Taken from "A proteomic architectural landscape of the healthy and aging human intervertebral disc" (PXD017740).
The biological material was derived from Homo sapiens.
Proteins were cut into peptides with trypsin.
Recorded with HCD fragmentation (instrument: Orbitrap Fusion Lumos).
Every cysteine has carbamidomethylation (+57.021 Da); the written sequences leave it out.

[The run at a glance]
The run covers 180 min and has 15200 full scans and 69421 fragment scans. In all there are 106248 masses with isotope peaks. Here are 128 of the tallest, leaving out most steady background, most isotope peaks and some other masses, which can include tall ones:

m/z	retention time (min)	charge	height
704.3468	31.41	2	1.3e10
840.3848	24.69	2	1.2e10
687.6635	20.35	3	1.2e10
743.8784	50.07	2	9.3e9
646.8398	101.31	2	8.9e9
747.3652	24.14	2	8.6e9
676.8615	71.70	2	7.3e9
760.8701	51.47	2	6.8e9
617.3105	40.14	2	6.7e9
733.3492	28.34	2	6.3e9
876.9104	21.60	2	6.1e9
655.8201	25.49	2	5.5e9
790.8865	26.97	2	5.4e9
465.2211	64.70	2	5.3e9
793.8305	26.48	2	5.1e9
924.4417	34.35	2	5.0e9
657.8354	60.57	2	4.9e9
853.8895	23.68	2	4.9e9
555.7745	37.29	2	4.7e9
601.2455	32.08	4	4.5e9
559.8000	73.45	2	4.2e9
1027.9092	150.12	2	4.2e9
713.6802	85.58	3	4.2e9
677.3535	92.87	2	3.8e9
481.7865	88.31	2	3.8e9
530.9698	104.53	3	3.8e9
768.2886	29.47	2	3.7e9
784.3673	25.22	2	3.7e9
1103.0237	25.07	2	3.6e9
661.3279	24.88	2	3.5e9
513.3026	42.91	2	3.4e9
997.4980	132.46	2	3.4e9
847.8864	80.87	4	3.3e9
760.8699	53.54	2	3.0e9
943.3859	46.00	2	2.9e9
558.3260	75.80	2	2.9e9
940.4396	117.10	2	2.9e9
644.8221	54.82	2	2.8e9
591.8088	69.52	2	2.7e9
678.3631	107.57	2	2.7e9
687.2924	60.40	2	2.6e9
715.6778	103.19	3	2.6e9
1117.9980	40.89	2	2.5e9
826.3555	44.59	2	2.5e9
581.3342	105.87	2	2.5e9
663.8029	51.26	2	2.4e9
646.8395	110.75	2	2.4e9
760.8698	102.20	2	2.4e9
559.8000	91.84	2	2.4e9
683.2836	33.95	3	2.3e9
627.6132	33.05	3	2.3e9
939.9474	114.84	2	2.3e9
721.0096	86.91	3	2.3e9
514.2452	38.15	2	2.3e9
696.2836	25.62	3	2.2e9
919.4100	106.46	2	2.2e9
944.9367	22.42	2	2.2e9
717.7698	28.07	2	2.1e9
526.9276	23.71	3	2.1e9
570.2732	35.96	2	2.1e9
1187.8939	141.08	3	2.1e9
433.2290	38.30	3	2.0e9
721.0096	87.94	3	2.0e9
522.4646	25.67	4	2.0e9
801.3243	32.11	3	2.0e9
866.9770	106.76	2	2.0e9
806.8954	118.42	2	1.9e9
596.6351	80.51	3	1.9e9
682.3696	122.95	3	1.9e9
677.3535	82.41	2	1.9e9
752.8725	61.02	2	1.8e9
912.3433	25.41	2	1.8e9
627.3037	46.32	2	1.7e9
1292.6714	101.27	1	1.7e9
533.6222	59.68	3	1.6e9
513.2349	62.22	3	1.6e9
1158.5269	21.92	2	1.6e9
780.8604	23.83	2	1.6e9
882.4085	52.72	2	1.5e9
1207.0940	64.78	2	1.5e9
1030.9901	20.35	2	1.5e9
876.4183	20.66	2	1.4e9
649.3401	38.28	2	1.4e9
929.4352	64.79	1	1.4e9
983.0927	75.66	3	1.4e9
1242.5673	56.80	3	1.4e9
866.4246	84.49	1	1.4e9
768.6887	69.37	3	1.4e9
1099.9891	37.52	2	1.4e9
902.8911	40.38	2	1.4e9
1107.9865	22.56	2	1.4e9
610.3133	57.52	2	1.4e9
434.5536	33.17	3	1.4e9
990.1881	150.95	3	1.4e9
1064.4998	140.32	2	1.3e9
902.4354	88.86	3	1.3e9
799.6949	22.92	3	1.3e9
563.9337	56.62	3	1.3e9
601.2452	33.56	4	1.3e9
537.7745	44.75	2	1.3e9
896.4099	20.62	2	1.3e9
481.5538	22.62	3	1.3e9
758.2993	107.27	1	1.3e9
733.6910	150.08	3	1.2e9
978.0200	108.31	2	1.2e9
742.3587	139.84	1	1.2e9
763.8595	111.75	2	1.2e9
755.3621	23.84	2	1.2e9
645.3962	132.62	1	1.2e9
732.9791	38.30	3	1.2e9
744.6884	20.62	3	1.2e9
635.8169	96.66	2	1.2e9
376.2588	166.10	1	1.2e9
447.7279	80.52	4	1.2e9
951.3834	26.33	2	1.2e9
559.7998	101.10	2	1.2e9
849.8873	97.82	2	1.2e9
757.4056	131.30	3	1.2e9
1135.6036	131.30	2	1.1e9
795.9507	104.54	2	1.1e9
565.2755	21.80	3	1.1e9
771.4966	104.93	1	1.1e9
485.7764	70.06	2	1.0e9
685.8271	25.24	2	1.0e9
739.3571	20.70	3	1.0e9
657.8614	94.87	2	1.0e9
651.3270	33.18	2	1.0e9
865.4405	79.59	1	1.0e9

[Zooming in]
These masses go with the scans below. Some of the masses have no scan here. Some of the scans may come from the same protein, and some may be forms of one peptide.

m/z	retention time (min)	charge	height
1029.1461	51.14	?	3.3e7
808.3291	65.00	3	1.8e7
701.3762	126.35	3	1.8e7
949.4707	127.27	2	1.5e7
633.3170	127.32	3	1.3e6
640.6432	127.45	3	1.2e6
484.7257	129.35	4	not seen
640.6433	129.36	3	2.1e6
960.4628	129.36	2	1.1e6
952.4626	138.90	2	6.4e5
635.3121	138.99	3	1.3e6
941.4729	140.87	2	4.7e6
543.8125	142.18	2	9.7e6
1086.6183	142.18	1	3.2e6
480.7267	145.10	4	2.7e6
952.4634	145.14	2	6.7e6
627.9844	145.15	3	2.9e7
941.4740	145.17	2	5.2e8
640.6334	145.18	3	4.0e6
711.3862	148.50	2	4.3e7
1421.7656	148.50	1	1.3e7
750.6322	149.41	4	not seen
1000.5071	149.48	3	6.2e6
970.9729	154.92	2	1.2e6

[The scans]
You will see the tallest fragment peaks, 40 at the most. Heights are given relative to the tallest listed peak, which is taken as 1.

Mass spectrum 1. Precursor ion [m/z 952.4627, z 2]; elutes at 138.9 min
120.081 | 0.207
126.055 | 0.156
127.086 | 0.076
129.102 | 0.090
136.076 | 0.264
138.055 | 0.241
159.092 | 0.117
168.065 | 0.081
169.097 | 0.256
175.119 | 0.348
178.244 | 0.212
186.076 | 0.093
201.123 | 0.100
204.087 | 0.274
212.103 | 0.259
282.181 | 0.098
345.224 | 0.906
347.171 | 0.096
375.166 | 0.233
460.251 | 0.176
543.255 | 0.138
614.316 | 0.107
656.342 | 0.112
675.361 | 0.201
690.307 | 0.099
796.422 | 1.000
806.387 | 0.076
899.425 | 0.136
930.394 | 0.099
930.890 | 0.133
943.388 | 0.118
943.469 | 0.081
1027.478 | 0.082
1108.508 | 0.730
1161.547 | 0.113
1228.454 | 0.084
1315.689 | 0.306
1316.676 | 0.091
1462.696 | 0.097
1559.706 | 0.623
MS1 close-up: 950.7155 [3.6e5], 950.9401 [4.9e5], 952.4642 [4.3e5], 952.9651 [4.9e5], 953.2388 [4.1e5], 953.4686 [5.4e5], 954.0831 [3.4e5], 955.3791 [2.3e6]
Top hit: no reliable match

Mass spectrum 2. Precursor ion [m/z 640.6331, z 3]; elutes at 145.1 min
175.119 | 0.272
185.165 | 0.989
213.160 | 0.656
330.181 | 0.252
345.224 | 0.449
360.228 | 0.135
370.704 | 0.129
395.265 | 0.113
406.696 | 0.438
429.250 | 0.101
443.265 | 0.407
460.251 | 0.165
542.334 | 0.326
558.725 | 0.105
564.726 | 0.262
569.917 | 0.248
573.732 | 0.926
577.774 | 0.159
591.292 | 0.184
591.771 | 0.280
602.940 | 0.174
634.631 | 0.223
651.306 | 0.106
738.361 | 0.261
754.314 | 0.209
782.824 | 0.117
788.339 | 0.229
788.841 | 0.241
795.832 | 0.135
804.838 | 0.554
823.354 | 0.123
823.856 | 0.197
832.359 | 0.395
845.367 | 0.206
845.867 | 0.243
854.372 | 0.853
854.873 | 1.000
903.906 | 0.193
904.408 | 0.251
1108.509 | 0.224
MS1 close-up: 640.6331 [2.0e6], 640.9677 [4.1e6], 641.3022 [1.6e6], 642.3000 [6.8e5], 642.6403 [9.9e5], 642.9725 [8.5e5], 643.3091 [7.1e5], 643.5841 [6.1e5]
Top hit: LVVTFVDPSGEFMDAVR, carrying a calcium ion in place of two protons (+37.947 Da) at an undetermined site (fairly confident)
Source protein: Cartilage intermediate layer protein 2 (CILP2, Q8IUL8)
Identified fragments:
854.873 → y15 2+ M+1
185.165 → a2
854.372 → y15 2+
213.160 → b2
804.838 → y14 2+
345.224 → y3
542.334 → b5-H2O
175.119 → y1
738.361 → y6
904.408 → y16 2+ M+1
569.917 → y15 3+
845.867 → y15-H2O 2+ M+1
1108.509 → y10
634.631 → prec-H2O 3+
754.314 → y13 2+
845.367 → y15-H2O 2+
903.906 → y16 2+
591.292 → y5
602.940 → y16 3+
460.251 → y4
795.832 → y14-H2O 2+
395.265 → b4-H2O

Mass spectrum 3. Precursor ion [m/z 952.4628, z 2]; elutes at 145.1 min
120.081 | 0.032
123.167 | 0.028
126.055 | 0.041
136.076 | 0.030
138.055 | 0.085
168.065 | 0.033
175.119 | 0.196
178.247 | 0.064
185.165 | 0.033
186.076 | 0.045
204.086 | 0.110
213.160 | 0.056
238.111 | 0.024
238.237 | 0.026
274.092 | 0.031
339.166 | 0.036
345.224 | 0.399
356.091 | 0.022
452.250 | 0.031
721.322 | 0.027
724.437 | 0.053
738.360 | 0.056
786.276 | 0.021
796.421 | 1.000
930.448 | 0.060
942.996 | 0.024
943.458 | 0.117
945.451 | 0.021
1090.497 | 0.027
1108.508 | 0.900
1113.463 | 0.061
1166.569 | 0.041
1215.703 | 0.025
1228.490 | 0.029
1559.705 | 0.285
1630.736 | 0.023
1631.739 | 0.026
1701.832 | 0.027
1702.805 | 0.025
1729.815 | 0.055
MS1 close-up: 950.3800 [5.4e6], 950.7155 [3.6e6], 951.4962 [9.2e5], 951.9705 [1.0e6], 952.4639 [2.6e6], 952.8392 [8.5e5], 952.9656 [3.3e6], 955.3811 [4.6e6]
Top hit: LVVTFVDPSGEFMDAVR with a sodium ion in place of a proton (+21.982 Da); the site is not settled (tentative)
Source protein: Cartilage intermediate layer protein 2 (CILP2, Q8IUL8), if the peptide is right
Identified fragments:
796.421 → b7
1108.508 → y10
345.224 → y3
1559.705 → b14
175.119 → y1
943.458 → prec-H2O 2+
738.360 → y6
213.160 → b2
1729.815 → b16
1166.569 → b11
185.165 → a2
120.081 → imm F
1228.490 → y11-NH3
1090.497 → y10-H2O
1631.739 → b15 M+1
1630.736 → b15

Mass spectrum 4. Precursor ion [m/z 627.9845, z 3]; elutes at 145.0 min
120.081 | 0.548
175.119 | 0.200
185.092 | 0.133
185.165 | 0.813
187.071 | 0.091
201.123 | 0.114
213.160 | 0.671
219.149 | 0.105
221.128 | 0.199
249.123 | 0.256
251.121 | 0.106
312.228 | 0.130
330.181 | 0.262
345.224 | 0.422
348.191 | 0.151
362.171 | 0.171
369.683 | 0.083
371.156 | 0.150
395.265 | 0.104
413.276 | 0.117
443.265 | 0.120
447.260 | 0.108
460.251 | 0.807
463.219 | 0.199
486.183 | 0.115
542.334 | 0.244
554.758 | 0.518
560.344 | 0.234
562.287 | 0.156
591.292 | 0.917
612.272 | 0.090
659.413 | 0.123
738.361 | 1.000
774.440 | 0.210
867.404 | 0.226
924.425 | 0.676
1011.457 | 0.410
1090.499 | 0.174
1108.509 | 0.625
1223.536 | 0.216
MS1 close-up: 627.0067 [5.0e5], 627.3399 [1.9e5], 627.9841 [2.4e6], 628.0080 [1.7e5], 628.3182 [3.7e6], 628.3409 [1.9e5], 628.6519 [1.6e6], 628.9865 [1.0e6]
Against scan 2, this peptide measures about 37.95 Da lighter. The peaks in common include scan 2's b2, y1, y3, y4, y5, y6 and y10.
Top hit: LVVTFVDPSGEFMDAVR (confident)
Source protein: Cartilage intermediate layer protein 2 (CILP2, Q8IUL8)
Identified fragments:
738.361 → y6
591.292 → y5
185.165 → a2
460.251 → y4
924.425 → y8
213.160 → b2
1108.509 → y10
120.081 → imm F
554.758 → y10 2+
345.224 → y3
1011.457 → y9
330.181 → internal-VTF-H2O
249.123 → internal-TF
542.334 → b5-H2O
560.344 → b5
867.404 → y7
1223.536 → y11
774.440 → b7
175.119 → y1
463.219 → internal-TFVD
221.128 → internal-TF-CO
1090.499 → y10-H2O
362.171 → internal-FVD
348.191 → internal-VTF
371.156 → internal-PSGE
185.092 → internal-PS
312.228 → b3
659.413 → b6
413.276 → b4
201.123 → internal-VT
447.260 → internal-VVTF
395.265 → b4-H2O
187.071 → internal-GE
612.272 → y11 2+
369.683 → y6 2+

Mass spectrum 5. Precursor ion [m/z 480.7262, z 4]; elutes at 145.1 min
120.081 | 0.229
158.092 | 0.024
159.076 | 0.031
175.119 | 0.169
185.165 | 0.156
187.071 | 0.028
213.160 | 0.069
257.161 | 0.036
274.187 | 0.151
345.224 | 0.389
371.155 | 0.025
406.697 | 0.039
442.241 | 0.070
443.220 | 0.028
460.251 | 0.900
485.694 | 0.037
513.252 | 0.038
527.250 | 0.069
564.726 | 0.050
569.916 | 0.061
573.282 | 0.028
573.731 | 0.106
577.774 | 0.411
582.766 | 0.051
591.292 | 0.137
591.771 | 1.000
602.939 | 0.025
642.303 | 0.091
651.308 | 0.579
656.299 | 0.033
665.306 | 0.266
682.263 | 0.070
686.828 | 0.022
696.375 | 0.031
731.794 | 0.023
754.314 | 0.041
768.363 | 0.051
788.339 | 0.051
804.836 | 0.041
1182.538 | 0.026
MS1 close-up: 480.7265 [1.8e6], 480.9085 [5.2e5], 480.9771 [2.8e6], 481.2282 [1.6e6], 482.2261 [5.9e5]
Same neutral mass as scan 2, at another charge and at about the same time. The peaks in common include scan 2's b2, y1, y3, y4, y5, y13 2+ and y14 2+.
Top hit: LVVTFVDPSGEFMDAVR with a calcium ion in place of two protons (+37.947 Da) (unlocalised) (fairly confident)
Source protein: Cartilage intermediate layer protein 2 (CILP2, Q8IUL8)
Identified fragments:
460.251 → y4
345.224 → y3
120.081 → imm F
175.119 → y1
185.165 → a2
274.187 → y2
591.292 → y5
442.241 → y4-H2O
213.160 → b2
754.314 → y13 2+
804.836 → y14 2+
257.161 → y2-NH3
159.076 → internal-GE-CO
443.220 → y4-NH3
573.282 → y5-H2O
187.071 → internal-GE
1182.538 → b11
371.155 → internal-PSGE
158.092 → y1-NH3

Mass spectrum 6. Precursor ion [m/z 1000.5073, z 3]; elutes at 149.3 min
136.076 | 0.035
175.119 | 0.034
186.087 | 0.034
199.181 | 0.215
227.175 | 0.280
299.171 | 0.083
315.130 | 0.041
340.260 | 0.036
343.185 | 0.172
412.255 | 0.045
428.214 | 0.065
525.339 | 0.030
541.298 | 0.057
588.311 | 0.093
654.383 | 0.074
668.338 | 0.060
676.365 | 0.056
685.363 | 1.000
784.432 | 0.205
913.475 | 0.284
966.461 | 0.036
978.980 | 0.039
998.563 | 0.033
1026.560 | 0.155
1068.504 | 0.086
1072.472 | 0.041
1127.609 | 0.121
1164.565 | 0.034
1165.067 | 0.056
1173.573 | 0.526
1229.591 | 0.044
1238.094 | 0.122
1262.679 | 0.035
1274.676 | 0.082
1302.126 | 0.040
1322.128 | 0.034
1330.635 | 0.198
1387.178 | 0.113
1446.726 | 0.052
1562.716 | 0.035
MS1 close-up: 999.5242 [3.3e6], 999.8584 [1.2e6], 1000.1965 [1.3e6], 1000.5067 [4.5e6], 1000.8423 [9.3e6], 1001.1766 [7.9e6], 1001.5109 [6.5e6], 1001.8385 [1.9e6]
Top hit: not identified

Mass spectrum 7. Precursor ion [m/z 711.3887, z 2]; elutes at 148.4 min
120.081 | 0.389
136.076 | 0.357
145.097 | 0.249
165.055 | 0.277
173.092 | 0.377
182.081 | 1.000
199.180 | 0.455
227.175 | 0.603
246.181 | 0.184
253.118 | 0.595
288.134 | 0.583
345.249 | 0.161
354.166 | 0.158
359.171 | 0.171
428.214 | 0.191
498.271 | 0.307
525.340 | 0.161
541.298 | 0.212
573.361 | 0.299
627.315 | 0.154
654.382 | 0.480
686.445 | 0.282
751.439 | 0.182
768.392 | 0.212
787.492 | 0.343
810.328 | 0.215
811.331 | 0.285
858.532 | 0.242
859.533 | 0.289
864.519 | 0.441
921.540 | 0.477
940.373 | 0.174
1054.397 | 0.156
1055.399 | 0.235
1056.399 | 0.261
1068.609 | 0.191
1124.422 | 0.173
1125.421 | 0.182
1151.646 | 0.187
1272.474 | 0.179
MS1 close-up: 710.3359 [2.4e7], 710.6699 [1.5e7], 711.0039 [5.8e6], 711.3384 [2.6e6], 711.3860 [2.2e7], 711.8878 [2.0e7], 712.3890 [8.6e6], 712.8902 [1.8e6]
Top hit: ILLGQEPIGFTAY (confident)
Source protein: Cartilage intermediate layer protein 2 (CILP2, Q8IUL8)
Identified fragments:
182.081 → y1
227.175 → b2
253.118 → y2
654.382 → b6
921.540 → b9
199.180 → a2
864.519 → b8
120.081 → imm F
173.092 → internal-TA
136.076 → imm Y
145.097 → internal-TA-CO
768.392 → y7
428.214 → internal-LGQE
1068.609 → b10
1151.646 → b11-H2O
751.439 → b7
525.340 → b5
354.166 → y3

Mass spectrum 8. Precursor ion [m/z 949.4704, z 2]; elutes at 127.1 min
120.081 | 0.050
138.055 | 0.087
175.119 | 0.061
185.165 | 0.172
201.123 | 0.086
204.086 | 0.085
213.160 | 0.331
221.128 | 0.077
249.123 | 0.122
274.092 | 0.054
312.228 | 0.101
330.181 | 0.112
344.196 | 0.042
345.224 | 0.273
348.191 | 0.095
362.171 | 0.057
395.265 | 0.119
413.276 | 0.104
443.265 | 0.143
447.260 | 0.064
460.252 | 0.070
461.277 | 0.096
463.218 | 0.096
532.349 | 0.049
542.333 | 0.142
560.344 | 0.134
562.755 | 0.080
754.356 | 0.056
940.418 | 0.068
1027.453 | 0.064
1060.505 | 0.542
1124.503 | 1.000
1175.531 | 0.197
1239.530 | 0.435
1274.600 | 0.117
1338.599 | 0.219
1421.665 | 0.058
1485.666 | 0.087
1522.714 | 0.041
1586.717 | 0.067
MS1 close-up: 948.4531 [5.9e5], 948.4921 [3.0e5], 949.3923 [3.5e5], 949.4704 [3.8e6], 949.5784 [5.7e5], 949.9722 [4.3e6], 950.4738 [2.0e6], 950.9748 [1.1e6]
Compared with scan 4, this peptide measures about 15.99 Da heavier. Recurring here: scan 4's b2, b3, b4, b5, y1, y3 and y4. Shifted by that mass, divided by the ion's charge: scan 4's y6 to 754.356, y8 to 940.418, y9 to 1027.453, y10 to 1124.503, y10 2+ to 562.755.
Top hit: LVVTFVDPSGEFM[Oxidation]DAVR (confident)
Source protein: Cartilage intermediate layer protein 2 (CILP2, Q8IUL8)
Identified fragments:
1124.503 → y10
1060.505 → y10-CH4SO
1239.530 → y11
213.160 → b2
345.224 → y3
1338.599 → y12
1175.531 → y11-CH4SO
185.165 → a2
542.333 → b5-H2O
560.344 → b5
249.123 → internal-TF
395.265 → b4-H2O
1274.600 → y12-CH4SO
330.181 → internal-VTF-H2O
413.276 → b4
312.228 → b3
463.218 → internal-TFVD
348.191 → internal-VTF
1485.666 → y13
201.123 → internal-VT
562.755 → y10 2+
221.128 → internal-TF-CO
460.252 → y4
940.418 → y8
1586.717 → y14
1027.453 → y9
447.260 → internal-VVTF
175.119 → y1
1421.665 → y13-CH4SO
362.171 → internal-FVD
754.356 → y6
120.081 → imm F
532.349 → a5
1522.714 → y14-CH4SO

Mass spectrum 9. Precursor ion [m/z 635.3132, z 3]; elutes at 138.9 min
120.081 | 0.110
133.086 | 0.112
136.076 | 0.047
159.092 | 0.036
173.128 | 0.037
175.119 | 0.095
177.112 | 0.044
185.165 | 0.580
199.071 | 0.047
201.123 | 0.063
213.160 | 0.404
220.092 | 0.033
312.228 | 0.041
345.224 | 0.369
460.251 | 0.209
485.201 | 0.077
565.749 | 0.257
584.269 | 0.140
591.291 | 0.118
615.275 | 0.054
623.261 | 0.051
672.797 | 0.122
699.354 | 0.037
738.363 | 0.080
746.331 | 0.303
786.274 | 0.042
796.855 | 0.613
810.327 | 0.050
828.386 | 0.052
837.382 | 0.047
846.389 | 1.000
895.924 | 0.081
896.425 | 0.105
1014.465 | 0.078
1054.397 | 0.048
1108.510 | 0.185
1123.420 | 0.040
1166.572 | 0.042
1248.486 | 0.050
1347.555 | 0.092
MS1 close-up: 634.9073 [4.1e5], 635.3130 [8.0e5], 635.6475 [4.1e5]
Against scan 4, this peptide measures about 21.99 Da heavier. Recurring here: that scan's b2, b3, y1, y3, y4, y5, y6 and y10. Shifted by that mass, divided by the ion's charge: scan 4's y11 2+ to 623.261.
Top hit: LVVTFVDPSGEFMDAVR and a sodium ion in place of a proton (+21.982 Da), position not fixed by the fragments (fairly confident)
Source protein: Cartilage intermediate layer protein 2 (CILP2, Q8IUL8)
Identified fragments:
846.389 → y15 2+
796.855 → y14 2+
185.165 → a2
213.160 → b2
345.224 → y3
746.331 → y13 2+
460.251 → y4
1108.510 → y10
672.797 → y12 2+
591.291 → y5
120.081 → imm F
896.425 → y16 2+ M+1
175.119 → y1
895.924 → y16 2+
738.363 → y6
485.201 → internal-TFVD[Cation:Na]
201.123 → internal-VT
623.261 → y11 2+
837.382 → y15-H2O 2+
1166.572 → b11
312.228 → b3
173.128 → internal-VT-CO

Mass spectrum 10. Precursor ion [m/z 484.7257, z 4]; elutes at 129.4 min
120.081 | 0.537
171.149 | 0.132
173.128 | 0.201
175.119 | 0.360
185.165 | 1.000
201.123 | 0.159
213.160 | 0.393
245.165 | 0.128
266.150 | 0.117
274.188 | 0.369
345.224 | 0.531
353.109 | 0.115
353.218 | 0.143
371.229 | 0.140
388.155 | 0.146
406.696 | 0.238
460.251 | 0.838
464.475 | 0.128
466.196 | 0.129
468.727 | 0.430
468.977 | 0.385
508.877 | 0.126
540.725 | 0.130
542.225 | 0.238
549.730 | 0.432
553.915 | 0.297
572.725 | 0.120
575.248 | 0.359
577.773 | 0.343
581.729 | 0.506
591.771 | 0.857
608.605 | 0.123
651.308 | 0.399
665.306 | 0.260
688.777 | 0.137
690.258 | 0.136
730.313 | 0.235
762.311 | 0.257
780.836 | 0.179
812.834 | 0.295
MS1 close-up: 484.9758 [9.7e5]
Relative to scan 2, this peptide measures about 16.00 Da heavier. Recurring here: that scan's b2, y1, y3 and y4. Shifted by that mass, divided by the ion's charge: that scan's y13 2+ to 762.311, y14 2+ to 812.834.
Top hit: LVVTFVDPSGEFM[Oxidation]DAVR plus a calcium ion in place of two protons (+37.947 Da), site not determined (leaning); else LVVTFVDP[Oxidation]SGEFMDAVR plus a calcium ion in place of two protons (+37.947 Da), site not determined (doubtful)
Source protein: Cartilage intermediate layer protein 2 (CILP2, Q8IUL8)
Identified fragments, assuming the first:
185.165 → a2
460.251 → y4
120.081 → imm F
345.224 → y3
468.727 → prec-CH4SO 4+
213.160 → b2
468.977 → prec-CH4SO 4+ M+1
274.188 → y2
175.119 → y1
812.834 → y14 2+
762.311 → y13 2+
730.313 → y13-CH4SO 2+
780.836 → y14-CH4SO 2+
688.777 → y12 2+

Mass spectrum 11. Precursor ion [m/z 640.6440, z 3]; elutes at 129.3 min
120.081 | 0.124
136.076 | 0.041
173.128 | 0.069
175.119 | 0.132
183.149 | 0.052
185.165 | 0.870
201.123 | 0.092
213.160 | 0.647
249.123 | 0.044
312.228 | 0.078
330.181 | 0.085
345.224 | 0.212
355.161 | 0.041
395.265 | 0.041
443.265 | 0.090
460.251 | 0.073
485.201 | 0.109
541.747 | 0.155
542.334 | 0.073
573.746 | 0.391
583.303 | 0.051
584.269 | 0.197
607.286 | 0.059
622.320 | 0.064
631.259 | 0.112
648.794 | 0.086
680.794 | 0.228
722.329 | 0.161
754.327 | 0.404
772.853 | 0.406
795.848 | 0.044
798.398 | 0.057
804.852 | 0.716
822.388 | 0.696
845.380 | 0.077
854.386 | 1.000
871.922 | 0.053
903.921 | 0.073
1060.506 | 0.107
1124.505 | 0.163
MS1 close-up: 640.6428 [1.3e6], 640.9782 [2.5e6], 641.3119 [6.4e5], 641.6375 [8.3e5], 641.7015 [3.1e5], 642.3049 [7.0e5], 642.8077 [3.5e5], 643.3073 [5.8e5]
Compared with scan 9, this peptide measures about 15.99 Da heavier. Recurring here: that scan's b2, b3, y1, y3 and y4. Moved by the same mass, divided by the ion's charge: scan 9's y5 to 607.286, y10 to 1124.505, y11 2+ to 631.259, y12 2+ to 680.794, y13 2+ to 754.327.
Top hit: LVVTFVDPSGEFM[Oxidation]DAVR with a sodium ion in place of a proton (+21.982 Da); the site is not settled (fairly confident)
Source protein: Cartilage intermediate layer protein 2 (CILP2, Q8IUL8)
Identified fragments:
854.386 → y15 2+
185.165 → a2
804.852 → y14 2+
822.388 → y15-CH4SO 2+
213.160 → b2
772.853 → y14-CH4SO 2+
754.327 → y13 2+
680.794 → y12 2+
345.224 → y3
1124.505 → y10
722.329 → y13-CH4SO 2+
175.119 → y1
120.081 → imm F
631.259 → y11 2+
485.201 → internal-TFVD[Cation:Na]
1060.506 → y10-CH4SO
201.123 → internal-VT
648.794 → y12-CH4SO 2+
312.228 → b3
845.380 → y15-H2O 2+
903.921 → y16 2+
460.251 → y4
542.334 → b5-H2O
173.128 → internal-VT-CO
607.286 → y5
871.922 → y16-CH4SO 2+
795.848 → y14-H2O 2+
249.123 → internal-TF
395.265 → b4-H2O

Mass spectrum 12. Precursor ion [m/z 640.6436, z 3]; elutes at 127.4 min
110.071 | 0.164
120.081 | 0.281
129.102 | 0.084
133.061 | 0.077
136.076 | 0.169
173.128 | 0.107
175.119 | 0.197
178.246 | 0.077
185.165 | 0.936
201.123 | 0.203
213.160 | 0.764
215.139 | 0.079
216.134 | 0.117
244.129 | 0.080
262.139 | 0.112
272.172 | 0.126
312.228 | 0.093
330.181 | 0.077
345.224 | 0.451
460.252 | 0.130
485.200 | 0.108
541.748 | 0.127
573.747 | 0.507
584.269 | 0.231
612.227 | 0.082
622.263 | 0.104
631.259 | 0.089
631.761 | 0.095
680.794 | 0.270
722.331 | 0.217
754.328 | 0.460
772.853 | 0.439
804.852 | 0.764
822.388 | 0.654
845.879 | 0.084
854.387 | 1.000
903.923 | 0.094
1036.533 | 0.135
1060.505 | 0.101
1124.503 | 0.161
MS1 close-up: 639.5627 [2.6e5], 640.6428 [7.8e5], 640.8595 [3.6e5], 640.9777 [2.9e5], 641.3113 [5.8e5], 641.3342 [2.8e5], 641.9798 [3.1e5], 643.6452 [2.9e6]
Same precursor as scan 11, but 2 min earlier. A modification may sit on another residue here, which would move the fragments between the two sites. Shared peaks include scan 11's y3, y4, y11 2+, y12 2+, y13 2+, y14 2+, y15 2+ and y16 2+.
Top hit: LVVTFVDPSGEFM[Oxidation]DAVR with a sodium ion in place of a proton (+21.982 Da) (unlocalised) (leaning); else LVVTFVDP[Oxidation]SGEFMDAVR, carrying a sodium ion in place of a proton (+21.982 Da) at an undetermined site (doubtful)
Source protein: Cartilage intermediate layer protein 2 (CILP2, Q8IUL8)
Identified fragments, assuming the first:
854.387 → y15 2+
185.165 → a2
213.160 → b2
804.852 → y14 2+
822.388 → y15-CH4SO 2+
573.747 → y10 2+
754.328 → y13 2+
345.224 → y3
772.853 → y14-CH4SO 2+
120.081 → imm F
680.794 → y12 2+
722.331 → y13-CH4SO 2+
201.123 → internal-VT
175.119 → y1
460.252 → y4
541.748 → y10-CH4SO 2+
173.128 → internal-VT-CO
631.761 → y11 2+ M+1
903.923 → y16 2+
312.228 → b3
631.259 → y11 2+
845.879 → y15-NH3 2+

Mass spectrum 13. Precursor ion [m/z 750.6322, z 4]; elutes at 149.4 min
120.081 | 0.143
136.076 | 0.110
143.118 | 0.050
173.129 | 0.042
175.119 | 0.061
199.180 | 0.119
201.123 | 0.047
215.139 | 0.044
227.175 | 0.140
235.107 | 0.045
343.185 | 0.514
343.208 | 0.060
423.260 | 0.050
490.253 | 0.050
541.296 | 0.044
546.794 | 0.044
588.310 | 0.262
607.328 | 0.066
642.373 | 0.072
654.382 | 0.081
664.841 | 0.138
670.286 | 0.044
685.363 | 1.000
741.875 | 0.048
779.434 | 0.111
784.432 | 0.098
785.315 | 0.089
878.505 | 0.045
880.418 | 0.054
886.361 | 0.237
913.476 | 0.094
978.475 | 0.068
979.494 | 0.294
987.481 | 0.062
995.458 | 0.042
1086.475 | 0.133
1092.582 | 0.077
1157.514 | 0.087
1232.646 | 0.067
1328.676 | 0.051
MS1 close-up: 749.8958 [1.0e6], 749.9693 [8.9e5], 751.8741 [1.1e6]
Top hit: ILLGQEPIGFTAYQGDFTIEVPPSTQR with a sodium ion in place of a proton (+21.982 Da) (unlocalised) (tentative)
Source protein: Cartilage intermediate layer protein 2 (CILP2, Q8IUL8), if the peptide is right
Identified fragments:
685.363 → y6
343.185 → y6 2+
588.310 → y5
120.081 → imm F
227.175 → b2
199.180 → a2
136.076 → imm Y
784.432 → y7
913.476 → y8
654.382 → b6
175.119 → y1
880.418 → y15 2+
235.107 → internal-AY
215.139 → internal-TI

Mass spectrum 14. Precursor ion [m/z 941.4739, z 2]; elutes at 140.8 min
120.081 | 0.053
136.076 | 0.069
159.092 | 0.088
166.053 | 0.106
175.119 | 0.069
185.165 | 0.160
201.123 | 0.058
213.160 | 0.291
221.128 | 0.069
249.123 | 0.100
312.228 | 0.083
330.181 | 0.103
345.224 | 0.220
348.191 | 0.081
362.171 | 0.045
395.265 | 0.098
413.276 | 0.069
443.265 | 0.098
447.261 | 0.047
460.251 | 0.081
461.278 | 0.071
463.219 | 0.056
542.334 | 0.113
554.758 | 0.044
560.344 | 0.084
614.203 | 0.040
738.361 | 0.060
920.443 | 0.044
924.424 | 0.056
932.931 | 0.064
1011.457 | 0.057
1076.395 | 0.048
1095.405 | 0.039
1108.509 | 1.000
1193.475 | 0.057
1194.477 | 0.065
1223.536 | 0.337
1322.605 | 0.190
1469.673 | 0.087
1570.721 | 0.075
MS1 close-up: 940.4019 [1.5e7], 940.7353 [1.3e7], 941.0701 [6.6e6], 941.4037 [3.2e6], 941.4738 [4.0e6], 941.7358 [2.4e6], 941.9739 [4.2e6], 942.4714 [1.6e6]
Same neutral mass as scan 4, at another charge, but 4 min earlier. Recurring here: that scan's y3, y4, y6, y8, y9, y10, y10 2+ and y11.
Top hit: LVVTFVDPSGEFMDAVR (confident)
Source protein: Cartilage intermediate layer protein 2 (CILP2, Q8IUL8)
Identified fragments:
1108.509 → y10
1223.536 → y11
213.160 → b2
345.224 → y3
1322.605 → y12
185.165 → a2
542.334 → b5-H2O
330.181 → internal-VTF-H2O
249.123 → internal-TF
395.265 → b4-H2O
1469.673 → y13
560.344 → b5
312.228 → b3
348.191 → internal-VTF
460.251 → y4
1570.721 → y14
221.128 → internal-TF-CO
413.276 → b4
175.119 → y1
738.361 → y6
201.123 → internal-VT
1011.457 → y9
924.424 → y8
463.219 → internal-TFVD
120.081 → imm F
447.261 → internal-VVTF
362.171 → internal-FVD
554.758 → y10 2+

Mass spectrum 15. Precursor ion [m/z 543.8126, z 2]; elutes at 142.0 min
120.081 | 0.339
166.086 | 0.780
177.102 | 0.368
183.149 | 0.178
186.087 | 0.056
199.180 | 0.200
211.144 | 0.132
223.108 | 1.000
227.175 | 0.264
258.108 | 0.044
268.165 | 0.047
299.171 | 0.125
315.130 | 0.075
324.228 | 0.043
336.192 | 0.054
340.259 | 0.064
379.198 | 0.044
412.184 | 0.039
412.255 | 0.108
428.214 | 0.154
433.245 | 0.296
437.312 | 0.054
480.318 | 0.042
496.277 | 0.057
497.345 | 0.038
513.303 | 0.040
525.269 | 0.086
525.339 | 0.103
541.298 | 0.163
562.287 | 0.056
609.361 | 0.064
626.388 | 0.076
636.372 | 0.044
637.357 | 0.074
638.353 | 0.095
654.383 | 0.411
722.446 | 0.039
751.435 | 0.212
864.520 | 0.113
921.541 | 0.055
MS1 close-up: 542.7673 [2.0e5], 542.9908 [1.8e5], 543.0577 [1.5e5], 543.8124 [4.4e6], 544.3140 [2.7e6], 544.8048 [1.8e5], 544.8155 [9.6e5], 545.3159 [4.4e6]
Against scan 7, the neutral mass is about 335.15 Da lighter. Shared peaks include scan 7's b2, b5, b6, b7, b8 and b9. Moved by the same mass: that scan's y7 to 433.245 (y4 here).
Top hit: ILLGQEPIGF (confident)
Source protein: Cartilage intermediate layer protein 2 (CILP2, Q8IUL8)
Identified fragments:
223.108 → y2
166.086 → y1
654.383 → b6
120.081 → imm F
433.245 → y4
227.175 → b2
751.435 → b7
199.180 → a2
183.149 → internal-PI-CO
428.214 → internal-LGQE
211.144 → internal-PI
299.171 → internal-LGQ
864.520 → b8
412.255 → internal-LLGQ
525.339 → b5
626.388 → a6
315.130 → internal-GQE
637.357 → b6-NH3
340.259 → b3
186.087 → internal-GQ
562.287 → y5
921.541 → b9
336.192 → y3
268.165 → internal-PIG
258.108 → internal-QE
636.372 → b6-H2O
412.184 → internal-GQEP
497.345 → a5

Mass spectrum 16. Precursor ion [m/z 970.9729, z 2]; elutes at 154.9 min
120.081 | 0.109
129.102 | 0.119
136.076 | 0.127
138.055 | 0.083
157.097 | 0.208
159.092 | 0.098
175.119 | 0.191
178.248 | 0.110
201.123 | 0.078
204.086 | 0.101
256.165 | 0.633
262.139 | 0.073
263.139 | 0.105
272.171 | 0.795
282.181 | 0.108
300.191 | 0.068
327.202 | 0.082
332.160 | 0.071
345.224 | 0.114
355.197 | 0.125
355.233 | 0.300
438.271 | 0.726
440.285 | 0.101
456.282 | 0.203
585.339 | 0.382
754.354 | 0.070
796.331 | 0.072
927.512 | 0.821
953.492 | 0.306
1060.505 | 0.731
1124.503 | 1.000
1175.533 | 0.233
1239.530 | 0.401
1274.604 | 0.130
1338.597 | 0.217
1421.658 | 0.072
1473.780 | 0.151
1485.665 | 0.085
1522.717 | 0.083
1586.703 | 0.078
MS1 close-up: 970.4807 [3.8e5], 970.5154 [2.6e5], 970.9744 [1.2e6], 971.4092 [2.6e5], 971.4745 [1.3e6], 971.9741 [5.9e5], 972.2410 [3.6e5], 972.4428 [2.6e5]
Against scan 8, this peptide measures about 43.00 Da heavier. Shared peaks include scan 8's y1, y3, y6, y10, y11, y12, y13 and y14. Shifted by that mass: that scan's b2 to 256.165, b3 to 355.233, b4 to 456.282.
Top hit: [Carbamyl]-LVVTFVDPSGEFM[Oxidation]DAVR (fairly confident)
Source protein: Cartilage intermediate layer protein 2 (CILP2, Q8IUL8)
Identified fragments:
1124.503 → y10
1060.505 → y10-CH4SO
438.271 → b4-H2O
256.165 → b2
1239.530 → y11
585.339 → b5-H2O
355.233 → b3
1175.533 → y11-CH4SO
1338.597 → y12
157.097 → b1
456.282 → b4
175.119 → y1
1274.604 → y12-CH4SO
129.102 → a1
345.224 → y3
120.081 → imm F
282.181 → internal-VVT-H2O
1485.665 → y13
1522.717 → y14-CH4SO
1586.703 → y14
201.123 → internal-VT
1421.658 → y13-CH4SO
754.354 → y6
300.191 → internal-VVT

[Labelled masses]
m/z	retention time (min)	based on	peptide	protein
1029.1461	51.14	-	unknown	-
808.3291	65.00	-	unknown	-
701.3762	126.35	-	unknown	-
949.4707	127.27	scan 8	LVVTFVDPSGEFM[Oxidation]DAVR	CILP2
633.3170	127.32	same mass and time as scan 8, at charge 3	LVVTFVDPSGEFM[Oxidation]DAVR	CILP2
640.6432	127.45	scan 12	LVVTFVDPSGEFM[Oxidation]DAVR plus a sodium ion in place of a proton (+21.982 Da), site not determined (site uncertain)	CILP2
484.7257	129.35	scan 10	LVVTFVDPSGEFM[Oxidation]DAVR with a calcium ion in place of two protons (+37.947 Da) (unlocalised) (site uncertain)	CILP2
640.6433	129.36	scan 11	LVVTFVDPSGEFM[Oxidation]DAVR + a sodium ion in place of a proton (+21.982 Da) (site open)	CILP2
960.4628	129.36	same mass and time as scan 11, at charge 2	LVVTFVDPSGEFM[Oxidation]DAVR with a sodium ion in place of a proton (+21.982 Da) (unlocalised)	CILP2
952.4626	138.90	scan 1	unknown	-
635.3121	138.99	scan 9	LVVTFVDPSGEFMDAVR + a sodium ion in place of a proton (+21.982 Da) (site open)	CILP2
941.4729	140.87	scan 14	LVVTFVDPSGEFMDAVR	CILP2
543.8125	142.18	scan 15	ILLGQEPIGF	CILP2
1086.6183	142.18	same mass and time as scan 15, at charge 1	ILLGQEPIGF	CILP2
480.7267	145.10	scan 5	LVVTFVDPSGEFMDAVR, carrying a calcium ion in place of two protons (+37.947 Da) at an undetermined site	CILP2
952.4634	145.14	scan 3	LVVTFVDPSGEFMDAVR with a sodium ion in place of a proton (+21.982 Da); the site is not settled (only a guess)	CILP2, if the peptide is right
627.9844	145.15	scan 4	LVVTFVDPSGEFMDAVR	CILP2
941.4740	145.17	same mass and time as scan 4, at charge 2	LVVTFVDPSGEFMDAVR	CILP2
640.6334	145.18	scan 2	LVVTFVDPSGEFMDAVR plus a calcium ion in place of two protons (+37.947 Da), site not determined	CILP2
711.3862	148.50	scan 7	ILLGQEPIGFTAY	CILP2
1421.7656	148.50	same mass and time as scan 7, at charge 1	ILLGQEPIGFTAY	CILP2
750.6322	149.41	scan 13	ILLGQEPIGFTAYQGDFTIEVPPSTQR plus a sodium ion in place of a proton (+21.982 Da), site not determined (only a guess)	CILP2, if the peptide is right
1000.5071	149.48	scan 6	unknown	-
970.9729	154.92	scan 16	[Carbamyl]-LVVTFVDPSGEFM[Oxidation]DAVR	CILP2

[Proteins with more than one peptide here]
- Scans 2, 4, 5, 7, 8, 9, 10, 11, 12, 14, 15 and 16: 3 peptides of Cartilage intermediate layer protein 2 (CILP2, Q8IUL8). These scans cover residues 493-505 and 520-536 of its 1156 residues. Scans 3 and 13 may belong here too.